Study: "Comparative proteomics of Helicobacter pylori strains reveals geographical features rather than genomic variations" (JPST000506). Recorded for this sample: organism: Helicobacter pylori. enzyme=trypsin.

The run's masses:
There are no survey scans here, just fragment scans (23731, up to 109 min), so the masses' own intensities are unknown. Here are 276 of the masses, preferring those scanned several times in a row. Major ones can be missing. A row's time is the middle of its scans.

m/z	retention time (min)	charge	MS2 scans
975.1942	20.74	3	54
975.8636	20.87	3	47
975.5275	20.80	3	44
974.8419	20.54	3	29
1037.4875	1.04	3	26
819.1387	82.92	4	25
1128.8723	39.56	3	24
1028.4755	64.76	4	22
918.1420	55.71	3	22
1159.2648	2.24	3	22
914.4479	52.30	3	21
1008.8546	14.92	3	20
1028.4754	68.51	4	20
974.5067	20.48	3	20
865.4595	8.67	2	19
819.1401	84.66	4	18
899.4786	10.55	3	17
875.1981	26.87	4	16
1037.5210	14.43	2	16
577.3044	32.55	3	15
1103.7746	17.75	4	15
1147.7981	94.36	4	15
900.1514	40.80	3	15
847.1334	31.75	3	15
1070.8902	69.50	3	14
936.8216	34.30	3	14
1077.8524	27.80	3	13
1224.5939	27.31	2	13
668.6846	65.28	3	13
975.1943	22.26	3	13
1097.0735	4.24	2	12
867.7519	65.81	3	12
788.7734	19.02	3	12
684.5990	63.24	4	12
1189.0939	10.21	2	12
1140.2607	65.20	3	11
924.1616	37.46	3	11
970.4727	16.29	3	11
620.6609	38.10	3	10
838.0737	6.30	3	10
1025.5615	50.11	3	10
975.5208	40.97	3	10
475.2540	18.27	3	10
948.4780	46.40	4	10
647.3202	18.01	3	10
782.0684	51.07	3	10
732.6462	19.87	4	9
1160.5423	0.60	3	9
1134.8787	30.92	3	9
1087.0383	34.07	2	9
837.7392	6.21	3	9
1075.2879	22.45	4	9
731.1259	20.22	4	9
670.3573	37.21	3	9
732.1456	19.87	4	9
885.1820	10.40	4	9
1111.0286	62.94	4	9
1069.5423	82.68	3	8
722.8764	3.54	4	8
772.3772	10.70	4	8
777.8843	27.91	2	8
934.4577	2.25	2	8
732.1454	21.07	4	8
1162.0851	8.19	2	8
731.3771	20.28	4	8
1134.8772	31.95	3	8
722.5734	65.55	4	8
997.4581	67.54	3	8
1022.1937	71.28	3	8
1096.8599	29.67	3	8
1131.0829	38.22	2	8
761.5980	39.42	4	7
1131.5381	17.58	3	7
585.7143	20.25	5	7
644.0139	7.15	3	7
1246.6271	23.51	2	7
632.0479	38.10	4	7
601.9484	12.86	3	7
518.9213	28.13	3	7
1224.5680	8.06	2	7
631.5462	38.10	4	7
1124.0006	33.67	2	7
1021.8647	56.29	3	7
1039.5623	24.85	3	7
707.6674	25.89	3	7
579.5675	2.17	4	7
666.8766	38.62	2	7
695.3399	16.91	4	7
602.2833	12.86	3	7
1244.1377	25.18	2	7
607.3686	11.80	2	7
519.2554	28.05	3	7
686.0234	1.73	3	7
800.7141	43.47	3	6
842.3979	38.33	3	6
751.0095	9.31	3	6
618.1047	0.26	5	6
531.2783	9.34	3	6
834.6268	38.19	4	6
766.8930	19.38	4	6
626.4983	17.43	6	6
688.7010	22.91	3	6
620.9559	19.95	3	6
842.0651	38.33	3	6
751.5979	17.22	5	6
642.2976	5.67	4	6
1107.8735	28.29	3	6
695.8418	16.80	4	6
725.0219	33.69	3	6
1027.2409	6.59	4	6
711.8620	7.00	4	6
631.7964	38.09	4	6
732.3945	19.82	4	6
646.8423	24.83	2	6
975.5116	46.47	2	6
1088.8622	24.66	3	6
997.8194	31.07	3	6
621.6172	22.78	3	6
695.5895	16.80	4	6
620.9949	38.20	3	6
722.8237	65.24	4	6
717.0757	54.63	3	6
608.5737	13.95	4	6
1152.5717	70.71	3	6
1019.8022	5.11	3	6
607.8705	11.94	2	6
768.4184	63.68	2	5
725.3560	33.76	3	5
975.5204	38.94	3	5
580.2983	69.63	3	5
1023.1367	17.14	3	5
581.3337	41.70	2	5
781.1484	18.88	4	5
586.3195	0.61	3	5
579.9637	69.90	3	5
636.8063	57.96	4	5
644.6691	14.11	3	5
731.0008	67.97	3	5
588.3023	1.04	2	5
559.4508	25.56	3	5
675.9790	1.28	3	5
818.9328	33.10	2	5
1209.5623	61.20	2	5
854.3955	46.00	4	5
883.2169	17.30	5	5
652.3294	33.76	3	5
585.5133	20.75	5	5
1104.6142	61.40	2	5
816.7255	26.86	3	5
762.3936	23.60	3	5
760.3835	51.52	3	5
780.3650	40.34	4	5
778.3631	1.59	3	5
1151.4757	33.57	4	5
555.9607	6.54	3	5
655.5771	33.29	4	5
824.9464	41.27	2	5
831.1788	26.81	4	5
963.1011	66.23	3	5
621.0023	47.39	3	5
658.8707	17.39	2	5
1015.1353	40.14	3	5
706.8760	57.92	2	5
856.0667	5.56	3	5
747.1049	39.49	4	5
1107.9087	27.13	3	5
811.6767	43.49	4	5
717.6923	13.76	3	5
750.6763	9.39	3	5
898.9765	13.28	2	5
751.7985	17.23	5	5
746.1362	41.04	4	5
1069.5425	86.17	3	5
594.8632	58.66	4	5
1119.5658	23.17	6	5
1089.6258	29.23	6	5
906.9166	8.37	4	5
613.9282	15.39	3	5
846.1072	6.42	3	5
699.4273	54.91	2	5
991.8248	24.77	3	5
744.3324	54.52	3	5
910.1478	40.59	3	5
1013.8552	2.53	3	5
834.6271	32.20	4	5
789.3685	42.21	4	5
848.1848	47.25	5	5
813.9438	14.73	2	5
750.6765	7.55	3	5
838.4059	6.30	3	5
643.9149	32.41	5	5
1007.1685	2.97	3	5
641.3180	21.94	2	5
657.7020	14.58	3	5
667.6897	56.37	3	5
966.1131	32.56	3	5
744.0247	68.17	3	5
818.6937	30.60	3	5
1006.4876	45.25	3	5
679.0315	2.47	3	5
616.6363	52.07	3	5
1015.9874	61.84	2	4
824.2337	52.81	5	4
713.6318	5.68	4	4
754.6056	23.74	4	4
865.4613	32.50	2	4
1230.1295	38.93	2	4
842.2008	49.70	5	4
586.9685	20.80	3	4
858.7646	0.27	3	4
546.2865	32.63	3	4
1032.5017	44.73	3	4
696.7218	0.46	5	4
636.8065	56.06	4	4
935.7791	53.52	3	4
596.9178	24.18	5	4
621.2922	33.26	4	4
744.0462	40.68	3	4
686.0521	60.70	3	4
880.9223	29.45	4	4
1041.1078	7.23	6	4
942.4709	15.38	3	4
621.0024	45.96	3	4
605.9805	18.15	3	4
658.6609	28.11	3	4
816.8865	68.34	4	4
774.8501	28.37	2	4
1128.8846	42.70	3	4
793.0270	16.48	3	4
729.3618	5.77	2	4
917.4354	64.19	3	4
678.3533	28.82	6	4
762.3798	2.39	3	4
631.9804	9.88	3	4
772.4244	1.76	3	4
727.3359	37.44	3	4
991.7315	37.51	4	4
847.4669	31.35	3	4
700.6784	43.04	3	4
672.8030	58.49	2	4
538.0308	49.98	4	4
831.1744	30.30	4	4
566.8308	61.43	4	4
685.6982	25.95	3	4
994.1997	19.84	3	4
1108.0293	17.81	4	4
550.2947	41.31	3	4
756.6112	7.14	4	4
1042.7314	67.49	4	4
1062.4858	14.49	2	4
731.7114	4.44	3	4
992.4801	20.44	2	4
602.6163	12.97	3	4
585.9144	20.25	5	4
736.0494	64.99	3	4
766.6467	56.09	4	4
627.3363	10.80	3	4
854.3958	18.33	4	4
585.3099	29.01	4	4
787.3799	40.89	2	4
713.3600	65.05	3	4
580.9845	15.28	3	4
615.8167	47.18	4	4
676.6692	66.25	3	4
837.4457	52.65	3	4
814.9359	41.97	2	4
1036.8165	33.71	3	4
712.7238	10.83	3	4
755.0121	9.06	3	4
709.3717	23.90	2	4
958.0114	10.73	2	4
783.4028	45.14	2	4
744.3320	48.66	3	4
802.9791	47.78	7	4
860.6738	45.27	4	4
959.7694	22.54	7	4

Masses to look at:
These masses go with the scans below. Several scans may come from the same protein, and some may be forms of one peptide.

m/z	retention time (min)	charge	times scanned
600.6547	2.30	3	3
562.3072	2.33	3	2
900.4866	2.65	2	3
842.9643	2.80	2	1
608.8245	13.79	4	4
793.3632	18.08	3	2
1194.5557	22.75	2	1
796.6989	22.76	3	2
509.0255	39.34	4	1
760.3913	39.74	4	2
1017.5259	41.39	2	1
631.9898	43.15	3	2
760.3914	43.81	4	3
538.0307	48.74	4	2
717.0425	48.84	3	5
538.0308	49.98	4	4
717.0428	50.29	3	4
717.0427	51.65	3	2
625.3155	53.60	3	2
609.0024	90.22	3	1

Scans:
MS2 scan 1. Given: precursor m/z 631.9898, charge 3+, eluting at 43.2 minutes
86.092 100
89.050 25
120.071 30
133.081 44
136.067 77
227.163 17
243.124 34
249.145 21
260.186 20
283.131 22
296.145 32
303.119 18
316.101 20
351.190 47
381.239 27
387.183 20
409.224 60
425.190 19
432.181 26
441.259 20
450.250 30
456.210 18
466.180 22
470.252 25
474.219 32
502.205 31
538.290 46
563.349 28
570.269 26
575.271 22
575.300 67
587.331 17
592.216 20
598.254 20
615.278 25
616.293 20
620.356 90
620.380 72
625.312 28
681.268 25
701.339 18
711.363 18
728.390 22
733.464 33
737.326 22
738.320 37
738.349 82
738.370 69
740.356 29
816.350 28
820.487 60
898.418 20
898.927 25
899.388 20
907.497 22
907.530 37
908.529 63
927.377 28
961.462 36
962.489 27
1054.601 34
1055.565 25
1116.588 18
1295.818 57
Potential peptides:
#1 [Gln->pyro-Glu]-QALLESSQFSSLGLVGFK | 90%
Peak assignments:
* 620.38 = y6
* 733.46 = y7 +L
* 907.53 = y9 +SS
* 1054.60 = y10 +F
* 538.29 = b5

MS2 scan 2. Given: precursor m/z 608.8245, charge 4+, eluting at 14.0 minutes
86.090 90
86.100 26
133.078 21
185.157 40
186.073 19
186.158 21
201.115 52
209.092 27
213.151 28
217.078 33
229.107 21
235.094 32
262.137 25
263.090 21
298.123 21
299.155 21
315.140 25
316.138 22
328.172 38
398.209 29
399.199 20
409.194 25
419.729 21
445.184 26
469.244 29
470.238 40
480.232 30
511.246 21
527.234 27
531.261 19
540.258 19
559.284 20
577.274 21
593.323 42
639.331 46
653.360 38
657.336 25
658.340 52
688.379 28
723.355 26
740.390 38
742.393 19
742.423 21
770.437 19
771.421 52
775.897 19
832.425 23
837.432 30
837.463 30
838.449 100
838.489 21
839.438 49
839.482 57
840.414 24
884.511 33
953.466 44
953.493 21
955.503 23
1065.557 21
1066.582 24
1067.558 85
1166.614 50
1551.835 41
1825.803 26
Potential peptides:
#1 IVDLSEIIANAQVIDPSALAHN[Deamidated]K | 40%
Peak assignments:
* 262.14 = y2 +N[Deamidated]K
* 399.20 = y3 +H
* 470.24 = y4 +A
* 838.45 = y8
* 419.73 = y8++
* 953.47 = y9 +D
* 657.34 = b6
* 770.44 = b7 +I
* 639.33 = b6-H2O

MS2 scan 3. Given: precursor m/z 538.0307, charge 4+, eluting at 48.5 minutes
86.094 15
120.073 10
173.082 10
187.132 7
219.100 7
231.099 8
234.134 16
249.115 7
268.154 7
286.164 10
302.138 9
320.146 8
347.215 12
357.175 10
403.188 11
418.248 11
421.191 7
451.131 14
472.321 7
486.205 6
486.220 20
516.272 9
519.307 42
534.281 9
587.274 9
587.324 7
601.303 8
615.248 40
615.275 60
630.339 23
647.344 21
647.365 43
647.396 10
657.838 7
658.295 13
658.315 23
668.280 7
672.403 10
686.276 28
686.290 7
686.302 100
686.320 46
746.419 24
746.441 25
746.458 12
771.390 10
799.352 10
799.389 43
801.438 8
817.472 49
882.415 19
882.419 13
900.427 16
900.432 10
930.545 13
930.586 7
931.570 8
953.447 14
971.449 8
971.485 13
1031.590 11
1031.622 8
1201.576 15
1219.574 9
Potential peptides: no reliable match

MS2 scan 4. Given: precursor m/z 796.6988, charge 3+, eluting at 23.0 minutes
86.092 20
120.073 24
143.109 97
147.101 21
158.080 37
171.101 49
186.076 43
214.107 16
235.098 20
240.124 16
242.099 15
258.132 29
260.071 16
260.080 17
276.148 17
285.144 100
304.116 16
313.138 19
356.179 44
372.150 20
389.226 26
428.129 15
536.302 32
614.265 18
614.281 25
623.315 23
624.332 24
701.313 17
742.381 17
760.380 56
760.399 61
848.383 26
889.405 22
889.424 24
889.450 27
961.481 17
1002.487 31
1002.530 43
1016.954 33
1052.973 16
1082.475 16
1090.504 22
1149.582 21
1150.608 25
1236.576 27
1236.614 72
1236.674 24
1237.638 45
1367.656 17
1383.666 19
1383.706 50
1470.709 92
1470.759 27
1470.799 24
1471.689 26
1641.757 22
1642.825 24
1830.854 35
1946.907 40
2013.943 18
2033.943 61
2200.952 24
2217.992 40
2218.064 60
Potential peptides:
#1 AVNASDGMTASFSFLEHSFLEK | 99%
Peak assignments:
* 276.15 = y2 +EK
* 536.30 = y4 +FL
* 760.40 = y6 +HS
* 889.45 = y7 +E
* 1002.53 = y8 +L
* 1149.58 = y9 +F
* 1236.61 = y10 +S
* 1383.71 = y11 +F
* 1470.71 = y12 +S
* 1642.83 = y14 +TA
* 1830.85 = y16 +GM
* 1016.95 = y18++ +SD
* 2217.99 = y20 +NA
* 742.38 = y6-H2O
* 2200.95 = y20-NH3

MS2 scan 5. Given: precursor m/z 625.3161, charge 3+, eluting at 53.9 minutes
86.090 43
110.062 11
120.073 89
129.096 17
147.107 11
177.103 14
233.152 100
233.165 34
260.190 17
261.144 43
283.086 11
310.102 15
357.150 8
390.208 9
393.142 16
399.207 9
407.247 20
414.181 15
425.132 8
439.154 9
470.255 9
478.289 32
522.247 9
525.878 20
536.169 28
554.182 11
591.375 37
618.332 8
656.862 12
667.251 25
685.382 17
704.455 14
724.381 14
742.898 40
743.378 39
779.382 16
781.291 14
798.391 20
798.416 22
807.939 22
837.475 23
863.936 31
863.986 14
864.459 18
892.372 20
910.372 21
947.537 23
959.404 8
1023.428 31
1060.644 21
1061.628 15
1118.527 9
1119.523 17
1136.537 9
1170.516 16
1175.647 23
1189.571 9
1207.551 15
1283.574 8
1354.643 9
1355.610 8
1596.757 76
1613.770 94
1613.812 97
Potential peptides:
#1 FLEN[Deamidated]GHDLNELLAFIK | 98%
Peak assignments:
* 591.38 = y5
* 947.54 = y8 +NEL
* 1060.64 = y9 +L
* 1175.65 = y10 +D
* 656.86 = y11++ +H
* 685.38 = y12++ +G
* 742.90 = y13++ +N[Deamidated]
* 1613.81 = y14 +E
* 390.21 = b3 +FLE
* 1170.52 = b10
* 1283.57 = b11 +L
* 798.42 = y14-H2O++
* 1596.76 = b14-H2O
* 233.17 = a2
* 439.15 = EN[Deamidated]GH internal

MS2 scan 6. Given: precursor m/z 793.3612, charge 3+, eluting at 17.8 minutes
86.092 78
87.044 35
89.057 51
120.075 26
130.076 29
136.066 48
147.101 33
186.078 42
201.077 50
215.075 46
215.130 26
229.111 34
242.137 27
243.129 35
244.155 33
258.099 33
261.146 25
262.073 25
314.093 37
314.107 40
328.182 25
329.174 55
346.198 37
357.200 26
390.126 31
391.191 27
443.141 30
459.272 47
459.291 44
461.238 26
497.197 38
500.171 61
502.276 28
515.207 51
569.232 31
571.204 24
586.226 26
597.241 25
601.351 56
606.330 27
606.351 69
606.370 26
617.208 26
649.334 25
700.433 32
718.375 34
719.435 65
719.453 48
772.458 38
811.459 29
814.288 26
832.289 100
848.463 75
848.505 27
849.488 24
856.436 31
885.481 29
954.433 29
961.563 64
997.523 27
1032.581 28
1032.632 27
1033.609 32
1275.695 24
Potential peptides:
#1 C[Pyro-carbamidomethyl]VAEGANM[Oxidation]PSSNEAIELFLQAK | 35%
Peak assignments:
* 459.29 = y4
* 606.37 = y5 +F
* 719.45 = y6 +L
* 961.56 = y8 +IE
* 1275.70 = y11 +NEA
* 500.17 = b5
* 832.29 = b8 +ANM[Oxidation]
* 814.29 = b8-H2O

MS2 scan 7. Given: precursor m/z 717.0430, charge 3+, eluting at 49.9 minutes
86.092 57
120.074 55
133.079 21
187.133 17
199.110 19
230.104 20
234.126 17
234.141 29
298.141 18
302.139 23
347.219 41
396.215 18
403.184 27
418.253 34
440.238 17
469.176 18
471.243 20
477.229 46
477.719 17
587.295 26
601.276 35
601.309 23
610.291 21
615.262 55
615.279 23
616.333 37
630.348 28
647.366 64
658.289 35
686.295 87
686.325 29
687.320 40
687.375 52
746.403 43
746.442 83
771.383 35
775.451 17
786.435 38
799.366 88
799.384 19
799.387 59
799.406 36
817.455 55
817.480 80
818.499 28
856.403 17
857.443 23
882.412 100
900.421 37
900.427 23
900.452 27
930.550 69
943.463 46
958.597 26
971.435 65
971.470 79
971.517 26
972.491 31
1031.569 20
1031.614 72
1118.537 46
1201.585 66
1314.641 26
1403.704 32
Potential peptides: no peptide assigned

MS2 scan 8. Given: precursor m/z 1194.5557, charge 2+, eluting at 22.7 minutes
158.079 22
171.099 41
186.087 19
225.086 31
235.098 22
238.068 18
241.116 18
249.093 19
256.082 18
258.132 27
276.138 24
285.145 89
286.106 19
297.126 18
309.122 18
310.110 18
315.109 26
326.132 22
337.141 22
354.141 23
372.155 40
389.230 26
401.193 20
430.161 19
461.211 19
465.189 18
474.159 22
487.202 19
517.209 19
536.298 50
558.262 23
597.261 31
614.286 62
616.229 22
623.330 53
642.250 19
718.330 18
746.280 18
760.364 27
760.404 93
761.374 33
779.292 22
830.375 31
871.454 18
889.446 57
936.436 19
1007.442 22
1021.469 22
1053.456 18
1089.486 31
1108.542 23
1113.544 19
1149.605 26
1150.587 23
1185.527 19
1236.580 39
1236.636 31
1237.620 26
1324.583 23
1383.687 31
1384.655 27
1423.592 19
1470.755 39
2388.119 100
The same neutral mass as scan 4, at another charge and at about the same time. Shared peaks include scan 4's y4, y6, y7, y9, y10 and y11.
Potential peptides:
#1 AVNASDGMTASFSFLEHSFLEK | 90%
Peak assignments:
* 536.30 = y4
* 623.33 = y5 +S
* 760.40 = y6 +H
* 889.45 = y7 +E
* 1149.61 = y9 +FL
* 1236.64 = y10 +S
* 1383.69 = y11 +F
* 1470.76 = y12 +S
* 558.26 = b6
* 871.45 = y7-H2O
* 597.26 = b7-H2O
* 354.14 = EHS internal

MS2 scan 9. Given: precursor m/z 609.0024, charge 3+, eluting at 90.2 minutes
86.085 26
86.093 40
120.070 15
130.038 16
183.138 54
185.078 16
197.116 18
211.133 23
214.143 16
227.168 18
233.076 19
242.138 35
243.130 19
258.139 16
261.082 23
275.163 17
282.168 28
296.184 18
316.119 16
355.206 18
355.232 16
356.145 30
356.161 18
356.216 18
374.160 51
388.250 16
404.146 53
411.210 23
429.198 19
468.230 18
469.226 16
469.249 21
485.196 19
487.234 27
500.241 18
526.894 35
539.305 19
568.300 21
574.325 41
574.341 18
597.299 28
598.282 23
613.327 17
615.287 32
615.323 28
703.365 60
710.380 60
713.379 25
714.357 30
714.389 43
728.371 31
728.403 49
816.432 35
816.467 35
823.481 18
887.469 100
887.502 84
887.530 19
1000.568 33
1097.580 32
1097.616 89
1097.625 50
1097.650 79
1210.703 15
Potential peptides:
#1 EMLLQIPIALEWLQK | 99%
Peak assignments:
* 388.25 = y3 +LQK
* 574.34 = y4 +W
* 703.37 = y5 +E
* 816.47 = y6 +L
* 887.50 = y7 +A
* 1000.57 = y8 +I
* 1097.63 = y9 +P
* 1210.70 = y10 +I
* 615.32 = b5
* 728.40 = b6 +I
* 356.16 = b3-H2O
* 469.25 = b4-H2O
* 597.30 = b5-H2O
* 598.28 = b5-NH3
* 710.38 = b6-H2O
* 355.23 = LLQ internal

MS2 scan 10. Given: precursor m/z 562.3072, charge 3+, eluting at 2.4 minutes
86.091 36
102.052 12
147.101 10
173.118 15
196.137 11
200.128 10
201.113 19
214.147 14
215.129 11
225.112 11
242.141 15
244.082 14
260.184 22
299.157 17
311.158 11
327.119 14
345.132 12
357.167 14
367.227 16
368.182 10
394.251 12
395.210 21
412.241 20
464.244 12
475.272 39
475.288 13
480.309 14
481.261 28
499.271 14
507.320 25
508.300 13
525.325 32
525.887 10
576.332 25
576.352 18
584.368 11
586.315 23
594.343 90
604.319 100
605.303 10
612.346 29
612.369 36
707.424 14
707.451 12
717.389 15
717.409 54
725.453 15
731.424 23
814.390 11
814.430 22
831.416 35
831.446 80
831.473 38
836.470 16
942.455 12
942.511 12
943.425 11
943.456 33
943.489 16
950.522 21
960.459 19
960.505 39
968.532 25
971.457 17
Potential peptides:
#1 QLGLISLENLENTLK | 85%
Peak assignments:
* 475.29 = y4
* 604.32 = y5 +E
* 717.41 = y6 +L
* 831.45 = y7 +N
* 960.51 = y8 +E
* 612.37 = b6
* 725.45 = b7 +L
* 968.53 = b9 +EN
* 586.32 = y5-H2O
* 814.43 = y7-NH3
* 943.49 = y8-NH3
* 394.25 = b4-H2O
* 507.32 = b5-H2O
* 707.45 = b7-H2O
* 836.47 = b8-H2O
* 950.52 = b9-H2O

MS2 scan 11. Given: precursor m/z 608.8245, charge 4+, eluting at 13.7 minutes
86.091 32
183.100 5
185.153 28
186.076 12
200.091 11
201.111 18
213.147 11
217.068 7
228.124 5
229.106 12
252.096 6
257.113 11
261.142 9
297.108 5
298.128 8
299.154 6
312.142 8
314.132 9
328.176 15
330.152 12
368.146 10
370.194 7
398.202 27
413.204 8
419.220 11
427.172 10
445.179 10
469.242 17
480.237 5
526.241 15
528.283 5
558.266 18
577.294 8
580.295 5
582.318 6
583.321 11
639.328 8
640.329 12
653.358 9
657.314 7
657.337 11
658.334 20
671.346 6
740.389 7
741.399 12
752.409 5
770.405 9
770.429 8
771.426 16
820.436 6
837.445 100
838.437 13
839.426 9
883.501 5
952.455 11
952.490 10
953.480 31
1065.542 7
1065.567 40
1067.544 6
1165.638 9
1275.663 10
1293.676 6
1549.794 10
Potential peptides:
#1 IVDLSEIIANAQVIDPSALAHN[Deamidated]K | 25%
#2 IVDLSEIIANAQVIDPSALAHNK with an M+1 precursor | 15%
#3 IVDLSEIIANAQ[Deamidated]VIDPSALAHNK | 15%
#4 IVDLSEIIAN[Deamidated]AQVIDPSALAHNK | 10%
Peak assignments for the leading candidate:
* 583.32 = y5
* 741.40 = y7 +SA
* 838.44 = y8 +P
* 953.48 = y9 +D
* 1165.64 = y11 +VI
* 1293.68 = y12 +Q
* 1549.79 = y15 +ANA
* 657.34 = b6
* 770.43 = b7 +I
* 883.50 = b8 +I
* 820.44 = y8-H2O
* 1275.66 = y12-H2O
* 639.33 = b6-H2O
* 752.41 = b7-H2O

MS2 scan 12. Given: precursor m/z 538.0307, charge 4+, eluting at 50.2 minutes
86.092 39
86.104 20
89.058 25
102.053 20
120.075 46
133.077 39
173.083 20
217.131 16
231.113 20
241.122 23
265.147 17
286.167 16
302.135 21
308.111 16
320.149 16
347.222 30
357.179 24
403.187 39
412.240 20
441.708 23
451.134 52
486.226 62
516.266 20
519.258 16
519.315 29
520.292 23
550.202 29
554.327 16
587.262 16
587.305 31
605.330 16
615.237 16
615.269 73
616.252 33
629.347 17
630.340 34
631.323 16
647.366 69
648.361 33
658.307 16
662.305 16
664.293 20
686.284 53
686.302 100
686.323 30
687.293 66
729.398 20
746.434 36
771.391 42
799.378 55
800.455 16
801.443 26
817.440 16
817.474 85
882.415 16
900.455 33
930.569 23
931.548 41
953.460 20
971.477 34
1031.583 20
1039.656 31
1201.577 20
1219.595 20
Potential peptides:
#1 REAEEAVNAFTLAVETALSK | 90%
Peak assignments:
* 347.22 = y3 +LSK
* 519.32 = y5 +TA
* 648.36 = y6 +E
* 931.55 = y9 +LAV
* 357.18 = b3 +REA
* 486.23 = b4 +E
* 615.27 = b5 +E
* 686.30 = b6 +A
* 630.34 = y6-H2O
* 631.32 = y6-NH3
* 729.40 = y7-H2O
* 800.46 = y8-H2O
* 801.44 = y8-NH3
* 441.71 = b8-NH3++
* 658.31 = a6
* 302.14 = ETA internal
* 102.05 = immonium E

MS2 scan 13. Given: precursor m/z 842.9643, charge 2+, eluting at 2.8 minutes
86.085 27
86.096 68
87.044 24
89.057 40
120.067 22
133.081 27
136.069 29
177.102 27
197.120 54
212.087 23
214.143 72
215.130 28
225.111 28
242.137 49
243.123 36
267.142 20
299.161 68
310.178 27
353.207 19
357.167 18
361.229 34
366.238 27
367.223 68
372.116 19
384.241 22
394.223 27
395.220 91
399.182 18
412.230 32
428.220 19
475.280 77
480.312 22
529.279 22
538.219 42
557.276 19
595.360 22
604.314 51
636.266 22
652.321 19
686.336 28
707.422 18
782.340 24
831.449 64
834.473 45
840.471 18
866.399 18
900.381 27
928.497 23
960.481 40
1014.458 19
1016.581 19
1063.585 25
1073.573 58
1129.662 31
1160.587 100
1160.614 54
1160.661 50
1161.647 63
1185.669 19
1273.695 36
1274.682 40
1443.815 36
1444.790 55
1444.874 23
The same neutral mass as scan 10, in a different charge state and at about the same time. Recurring here: scan 10's y4, y5 and y7.
Potential peptides:
#1 QLGLISLENLENTLK | 99%
Peak assignments:
* 475.28 = y4
* 604.31 = y5 +E
* 831.45 = y7 +NL
* 960.48 = y8 +E
* 1073.57 = y9 +L
* 1160.61 = y10 +S
* 1273.70 = y11 +I
* 1443.82 = y13 +GL
* 395.22 = b4-NH3
* 1063.59 = b10-H2O
* 834.47 = prec-NH3++
* 86.10 = immonium L/I

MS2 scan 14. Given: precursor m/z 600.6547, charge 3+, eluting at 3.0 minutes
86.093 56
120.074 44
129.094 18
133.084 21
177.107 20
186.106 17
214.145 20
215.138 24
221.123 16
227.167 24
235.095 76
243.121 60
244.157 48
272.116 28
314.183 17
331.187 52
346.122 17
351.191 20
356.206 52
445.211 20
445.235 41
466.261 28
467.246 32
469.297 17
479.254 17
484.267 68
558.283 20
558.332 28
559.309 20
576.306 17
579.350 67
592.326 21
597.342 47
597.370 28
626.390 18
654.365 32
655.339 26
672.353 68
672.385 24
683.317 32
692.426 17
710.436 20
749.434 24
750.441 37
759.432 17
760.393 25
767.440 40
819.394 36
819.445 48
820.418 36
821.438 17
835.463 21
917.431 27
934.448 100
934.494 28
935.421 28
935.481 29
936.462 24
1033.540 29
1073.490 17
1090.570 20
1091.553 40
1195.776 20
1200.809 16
Potential peptides:
#1 QILELIGVDFNLNSPK | 90%
Peak assignments:
* 445.24 = y4
* 558.33 = y5 +L
* 672.39 = y6 +N
* 819.45 = y7 +F
* 934.45 = y8 +D
* 1033.54 = y9 +V
* 1090.57 = y10 +G
* 597.37 = b5
* 710.44 = b6 +I
* 654.37 = y6-H2O
* 655.34 = y6-NH3
* 917.43 = y8-NH3
* 466.26 = b4-H2O
* 467.25 = b4-NH3
* 579.35 = b5-H2O
* 692.43 = b6-H2O
* 750.44 = b7-NH3

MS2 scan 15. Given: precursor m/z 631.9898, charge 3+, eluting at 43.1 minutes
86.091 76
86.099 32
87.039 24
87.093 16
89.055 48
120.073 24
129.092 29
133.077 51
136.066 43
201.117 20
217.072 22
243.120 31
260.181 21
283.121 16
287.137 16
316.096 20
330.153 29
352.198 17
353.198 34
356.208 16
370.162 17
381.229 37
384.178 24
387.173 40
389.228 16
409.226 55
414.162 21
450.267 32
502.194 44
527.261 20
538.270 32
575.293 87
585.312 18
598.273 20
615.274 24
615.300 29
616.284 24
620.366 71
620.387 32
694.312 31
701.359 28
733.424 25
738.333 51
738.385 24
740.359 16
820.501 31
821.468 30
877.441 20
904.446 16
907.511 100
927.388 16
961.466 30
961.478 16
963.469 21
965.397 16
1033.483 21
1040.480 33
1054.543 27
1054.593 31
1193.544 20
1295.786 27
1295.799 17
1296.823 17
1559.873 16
Same precursor as scan 1 and at about the same time. The peaks in common include scan 1's y6, y9 and y10.
Potential peptides:
#1 [Gln->pyro-Glu]-QALLESSQFSSLGLVGFK | 90%
Peak assignments:
* 450.27 = y4
* 620.39 = y6 +GL
* 820.50 = y8 +SL
* 907.51 = y9 +S
* 1054.59 = y10 +F

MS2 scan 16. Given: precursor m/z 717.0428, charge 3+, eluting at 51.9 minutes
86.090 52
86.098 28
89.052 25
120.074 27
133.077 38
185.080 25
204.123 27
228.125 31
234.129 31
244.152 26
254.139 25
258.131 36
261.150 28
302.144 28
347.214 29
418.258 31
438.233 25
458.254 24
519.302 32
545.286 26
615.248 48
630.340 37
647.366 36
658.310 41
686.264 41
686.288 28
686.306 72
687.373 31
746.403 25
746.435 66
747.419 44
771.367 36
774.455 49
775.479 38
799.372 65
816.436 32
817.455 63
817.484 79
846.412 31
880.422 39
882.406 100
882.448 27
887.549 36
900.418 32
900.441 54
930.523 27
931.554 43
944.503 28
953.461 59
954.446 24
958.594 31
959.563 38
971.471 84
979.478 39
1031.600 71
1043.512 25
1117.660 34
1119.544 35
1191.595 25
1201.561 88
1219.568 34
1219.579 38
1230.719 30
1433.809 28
Potential peptides: no peptide assigned

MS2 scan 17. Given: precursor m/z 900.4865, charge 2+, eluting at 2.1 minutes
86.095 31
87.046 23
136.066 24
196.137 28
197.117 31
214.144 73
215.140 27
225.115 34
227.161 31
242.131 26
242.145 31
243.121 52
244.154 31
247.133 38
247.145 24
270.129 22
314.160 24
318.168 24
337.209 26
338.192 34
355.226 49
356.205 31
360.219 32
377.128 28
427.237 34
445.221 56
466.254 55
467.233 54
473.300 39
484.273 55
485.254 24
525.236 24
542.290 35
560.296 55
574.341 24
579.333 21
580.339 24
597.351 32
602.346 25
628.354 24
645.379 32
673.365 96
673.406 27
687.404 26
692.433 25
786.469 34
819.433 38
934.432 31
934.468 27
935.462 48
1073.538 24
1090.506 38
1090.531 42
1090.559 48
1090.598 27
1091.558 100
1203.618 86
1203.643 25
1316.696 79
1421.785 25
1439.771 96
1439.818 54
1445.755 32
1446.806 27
The same neutral mass as scan 14, in a different charge state. Shared peaks include scan 14's y7, y8 and y10.
Potential peptides:
#1 QILELIGVDFNLNSPK | 90%
Peak assignments:
* 819.43 = y7
* 934.47 = y8 +D
* 1090.56 = y10 +GV
* 1203.64 = y11 +I
* 1316.70 = y12 +L
* 1445.76 = y13 +E
* 242.15 = b2 +QI
* 355.23 = b3 +L
* 484.27 = b4 +E
* 597.35 = b5 +L
* 427.24 = y4-H2O
* 1073.54 = y10-NH3
* 580.34 = b5-NH3
* 692.43 = b6-H2O
* 86.10 = immonium L/I

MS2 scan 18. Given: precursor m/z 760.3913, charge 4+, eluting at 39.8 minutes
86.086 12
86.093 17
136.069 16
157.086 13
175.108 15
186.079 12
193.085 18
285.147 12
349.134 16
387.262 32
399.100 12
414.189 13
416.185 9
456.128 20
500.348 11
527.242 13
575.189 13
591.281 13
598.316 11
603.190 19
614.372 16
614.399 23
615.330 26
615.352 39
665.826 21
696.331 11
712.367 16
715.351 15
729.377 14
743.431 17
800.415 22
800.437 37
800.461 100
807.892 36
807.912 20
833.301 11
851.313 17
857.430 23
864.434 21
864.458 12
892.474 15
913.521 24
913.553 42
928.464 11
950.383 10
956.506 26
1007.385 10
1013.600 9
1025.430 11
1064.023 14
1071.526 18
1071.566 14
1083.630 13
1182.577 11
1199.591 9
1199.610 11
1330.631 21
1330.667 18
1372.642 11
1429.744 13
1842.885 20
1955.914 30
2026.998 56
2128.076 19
Potential peptides:
#1 [Carbamidomethyl]-SPLDNKPFEEYLHSQIAVIGENILVR | 35%
Peak assignments:
* 500.35 = y4
* 614.40 = y5 +N
* 743.43 = y6 +E
* 800.46 = y7 +G
* 913.55 = y8 +I
* 712.37 = b6
* 1842.89 = b15
* 1955.91 = b16 +I
* 2027.00 = b17 +A

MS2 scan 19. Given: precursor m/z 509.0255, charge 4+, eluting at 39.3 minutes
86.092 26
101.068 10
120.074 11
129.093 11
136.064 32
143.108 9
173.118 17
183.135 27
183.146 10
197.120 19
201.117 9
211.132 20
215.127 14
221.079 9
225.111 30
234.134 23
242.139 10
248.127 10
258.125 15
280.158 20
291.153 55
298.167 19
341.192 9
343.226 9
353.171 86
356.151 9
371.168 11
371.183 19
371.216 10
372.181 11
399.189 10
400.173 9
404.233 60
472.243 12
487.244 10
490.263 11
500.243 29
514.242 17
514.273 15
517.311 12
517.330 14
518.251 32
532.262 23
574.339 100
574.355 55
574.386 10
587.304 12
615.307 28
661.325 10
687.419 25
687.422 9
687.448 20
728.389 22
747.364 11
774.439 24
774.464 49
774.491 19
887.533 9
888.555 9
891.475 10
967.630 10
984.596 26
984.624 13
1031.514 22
Potential peptides:
#1 ELQFPLYGTPLSLGLIGSK | 99%
Peak assignments:
* 517.33 = y5
* 574.36 = y6 +G
* 687.42 = y7 +L
* 774.46 = y8 +S
* 887.53 = y9 +L
* 984.60 = y10 +P
* 371.18 = b3 +ELQ
* 518.25 = b4 +F
* 615.31 = b5 +P
* 728.39 = b6 +L
* 500.24 = b4-H2O
* 1031.51 = b9-H2O
* 490.26 = a4

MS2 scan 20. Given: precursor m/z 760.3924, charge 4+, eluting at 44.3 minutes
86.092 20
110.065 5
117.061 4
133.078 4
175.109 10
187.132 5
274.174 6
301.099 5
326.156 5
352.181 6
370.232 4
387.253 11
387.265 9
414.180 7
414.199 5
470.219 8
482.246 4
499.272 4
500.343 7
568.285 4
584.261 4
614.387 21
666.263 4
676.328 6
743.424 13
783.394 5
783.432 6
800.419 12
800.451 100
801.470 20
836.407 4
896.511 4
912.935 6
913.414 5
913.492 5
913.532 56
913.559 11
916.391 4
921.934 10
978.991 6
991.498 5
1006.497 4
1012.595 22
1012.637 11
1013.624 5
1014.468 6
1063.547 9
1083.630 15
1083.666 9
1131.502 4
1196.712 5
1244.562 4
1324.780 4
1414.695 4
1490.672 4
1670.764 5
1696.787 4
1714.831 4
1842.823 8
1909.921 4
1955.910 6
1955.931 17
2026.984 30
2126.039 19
Potential peptides:
#1 [Carbamidomethyl]-SPLDNKPFEEYLHSQIAVIGENILVR | 40%
Peak assignments:
* 387.27 = y3 +LVR
* 500.34 = y4 +I
* 614.39 = y5 +N
* 743.42 = y6 +E
* 800.45 = y7 +G
* 913.56 = y8 +I
* 1012.60 = y9 +V
* 1083.67 = y10 +A
* 1196.71 = y11 +I
* 1324.78 = y12 +Q
* 470.22 = b4
* 584.26 = b5 +N
* 1714.83 = b14
* 1842.82 = b15 +Q
* 921.93 = b15++
* 1955.93 = b16 +I
* 2026.98 = b17 +A
* 676.33 = b17+++
* 2126.04 = b18 +V
* 1063.55 = b18++
* 783.43 = y7-NH3
* 896.51 = y8-NH3
* 1696.79 = b14-H2O
* 912.94 = b15-H2O++
* 913.41 = b15-NH3++

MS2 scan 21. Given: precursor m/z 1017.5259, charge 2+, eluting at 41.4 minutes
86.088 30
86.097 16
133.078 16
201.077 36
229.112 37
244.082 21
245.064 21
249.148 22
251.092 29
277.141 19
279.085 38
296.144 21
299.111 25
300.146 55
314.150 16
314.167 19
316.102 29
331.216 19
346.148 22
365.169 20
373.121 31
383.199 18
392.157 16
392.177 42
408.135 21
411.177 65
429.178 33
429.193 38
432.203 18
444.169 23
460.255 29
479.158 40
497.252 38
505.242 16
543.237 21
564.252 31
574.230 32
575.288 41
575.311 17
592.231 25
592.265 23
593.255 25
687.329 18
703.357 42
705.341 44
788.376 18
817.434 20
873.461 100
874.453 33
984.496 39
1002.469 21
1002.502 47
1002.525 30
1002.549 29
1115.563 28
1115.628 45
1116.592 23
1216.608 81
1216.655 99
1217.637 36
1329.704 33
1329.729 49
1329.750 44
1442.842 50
Potential peptides:
#1 EAIDYLLTLEGLQDEALK | 99%
Peak assignments:
* 575.31 = y5
* 703.36 = y6 +Q
* 873.46 = y8 +GL
* 1002.50 = y9 +E
* 1216.66 = y11 +TL
* 1329.73 = y12 +L
* 314.17 = b3 +EAI
* 429.19 = b4 +D
* 592.27 = b5 +Y
* 705.34 = b6 +L
* 984.50 = y9-H2O
* 411.18 = b4-H2O
* 687.33 = b6-H2O
* 392.18 = IDY internal
* 444.17 = QDEA internal
* 86.10 = immonium L/I

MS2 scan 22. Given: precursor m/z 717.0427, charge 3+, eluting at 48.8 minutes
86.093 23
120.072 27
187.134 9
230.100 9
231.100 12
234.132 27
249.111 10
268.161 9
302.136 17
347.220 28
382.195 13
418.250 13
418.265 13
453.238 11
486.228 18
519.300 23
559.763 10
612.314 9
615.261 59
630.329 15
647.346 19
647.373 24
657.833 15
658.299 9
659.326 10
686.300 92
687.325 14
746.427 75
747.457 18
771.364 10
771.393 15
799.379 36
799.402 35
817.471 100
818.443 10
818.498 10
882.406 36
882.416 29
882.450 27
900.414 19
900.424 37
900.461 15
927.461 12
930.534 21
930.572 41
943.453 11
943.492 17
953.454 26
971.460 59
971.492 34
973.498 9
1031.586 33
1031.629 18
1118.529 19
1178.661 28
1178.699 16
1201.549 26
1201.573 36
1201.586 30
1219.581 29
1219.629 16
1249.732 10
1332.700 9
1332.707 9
Potential peptides: no peptide assigned

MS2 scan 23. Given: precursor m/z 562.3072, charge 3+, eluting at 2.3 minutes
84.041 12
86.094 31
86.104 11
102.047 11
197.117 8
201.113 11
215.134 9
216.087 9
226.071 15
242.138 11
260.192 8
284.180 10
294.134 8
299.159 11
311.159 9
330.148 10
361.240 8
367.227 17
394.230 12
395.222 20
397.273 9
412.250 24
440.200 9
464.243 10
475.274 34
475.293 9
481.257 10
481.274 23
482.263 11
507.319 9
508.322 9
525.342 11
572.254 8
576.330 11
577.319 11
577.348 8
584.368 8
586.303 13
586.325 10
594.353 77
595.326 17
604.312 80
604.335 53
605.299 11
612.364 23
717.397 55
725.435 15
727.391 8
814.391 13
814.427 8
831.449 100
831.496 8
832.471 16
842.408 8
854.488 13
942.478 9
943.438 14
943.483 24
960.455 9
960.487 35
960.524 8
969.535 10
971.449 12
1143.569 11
Same precursor as scan 10 and at about the same time. Recurring here: that scan's b6, y6, y7 and y8.
Potential peptides:
#1 QLGLISLENLENTLK | 99%
Peak assignments:
* 260.19 = y2 +LK
* 361.24 = y3 +T
* 717.40 = y6 +LEN
* 831.45 = y7 +N
* 960.49 = y8 +E
* 412.25 = b4
* 612.36 = b6 +IS
* 854.49 = b8 +LE
* 814.43 = y7-NH3
* 942.48 = y8-H2O
* 1143.57 = y10-NH3
* 395.22 = b4-NH3
* 507.32 = b5-H2O
* 594.35 = b6-H2O
* 584.37 = a6
* 86.09 = immonium L/I

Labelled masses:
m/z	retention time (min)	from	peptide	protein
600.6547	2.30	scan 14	QILELIGVDFNLNSPK	polA
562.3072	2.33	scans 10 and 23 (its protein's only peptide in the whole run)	QLGLISLENLENTLK	R.Pab1 family restriction endonuclease (A0A7K1P137) (rests on one peptide)
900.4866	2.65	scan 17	QILELIGVDFNLNSPK	polA
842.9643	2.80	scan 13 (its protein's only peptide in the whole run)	QLGLISLENLENTLK	R.Pab1 family restriction endonuclease (A0A7K1P137) (rests on one peptide)
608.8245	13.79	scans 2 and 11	IVDLSEIIANAQVIDPSALAHN[Deamidated]K (only a guess)	greA, if the peptide is right
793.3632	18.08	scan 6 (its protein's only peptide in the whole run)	C[Pyro-carbamidomethyl]VAEGANM[Oxidation]PSSNEAIELFLQAK (only a guess)	gdhA, if the peptide is right (rests on one peptide)
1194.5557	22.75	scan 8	AVNASDGMTASFSFLEHSFLEK	guaA
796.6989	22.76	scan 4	AVNASDGMTASFSFLEHSFLEK	guaA
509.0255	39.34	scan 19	ELQFPLYGTPLSLGLIGSK	rnj
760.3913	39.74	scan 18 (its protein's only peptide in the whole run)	[Carbamidomethyl]-SPLDNKPFEEYLHSQIAVIGENILVR (only a guess)	tsf, if the peptide is right (rests on one peptide)
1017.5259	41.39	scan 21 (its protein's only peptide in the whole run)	EAIDYLLTLEGLQDEALK	3-deoxy-D-manno-octulosonate 8-phosphate phosphatase KdsC (A0AAE5P0S6) (rests on one peptide)
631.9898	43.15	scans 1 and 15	[Gln->pyro-Glu]-QALLESSQFSSLGLVGFK	rnj
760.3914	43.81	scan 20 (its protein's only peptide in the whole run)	[Carbamidomethyl]-SPLDNKPFEEYLHSQIAVIGENILVR (only a guess)	tsf, if the peptide is right (rests on one peptide)
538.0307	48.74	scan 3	unknown	-
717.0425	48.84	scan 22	unknown	-
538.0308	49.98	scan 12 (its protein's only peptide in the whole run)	REAEEAVNAFTLAVETALSK	a variant or close relative of DNA-binding protein HU (A0A2T6W2C3) (rests on one peptide)
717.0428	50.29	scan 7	unknown	-
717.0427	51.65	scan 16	unknown	-
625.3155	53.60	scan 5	FLEN[Deamidated]GHDLNELLAFIK	3-deoxy-D-manno-octulosonic acid transferase (A0ABD6QZ36)
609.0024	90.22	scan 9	EMLLQIPIALEWLQK	polA

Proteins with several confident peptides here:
- Scans 1, 15 and 19: 2 peptides of Ribonuclease J (rnj, P56185). These scans cover residues 221-239 and 612-629 of its 689 residues.
- Scans 9, 14 and 17: 2 peptides of DNA polymerase I (polA, P56105). These scans cover residues 93-107 and 540-555 of its 891 residues.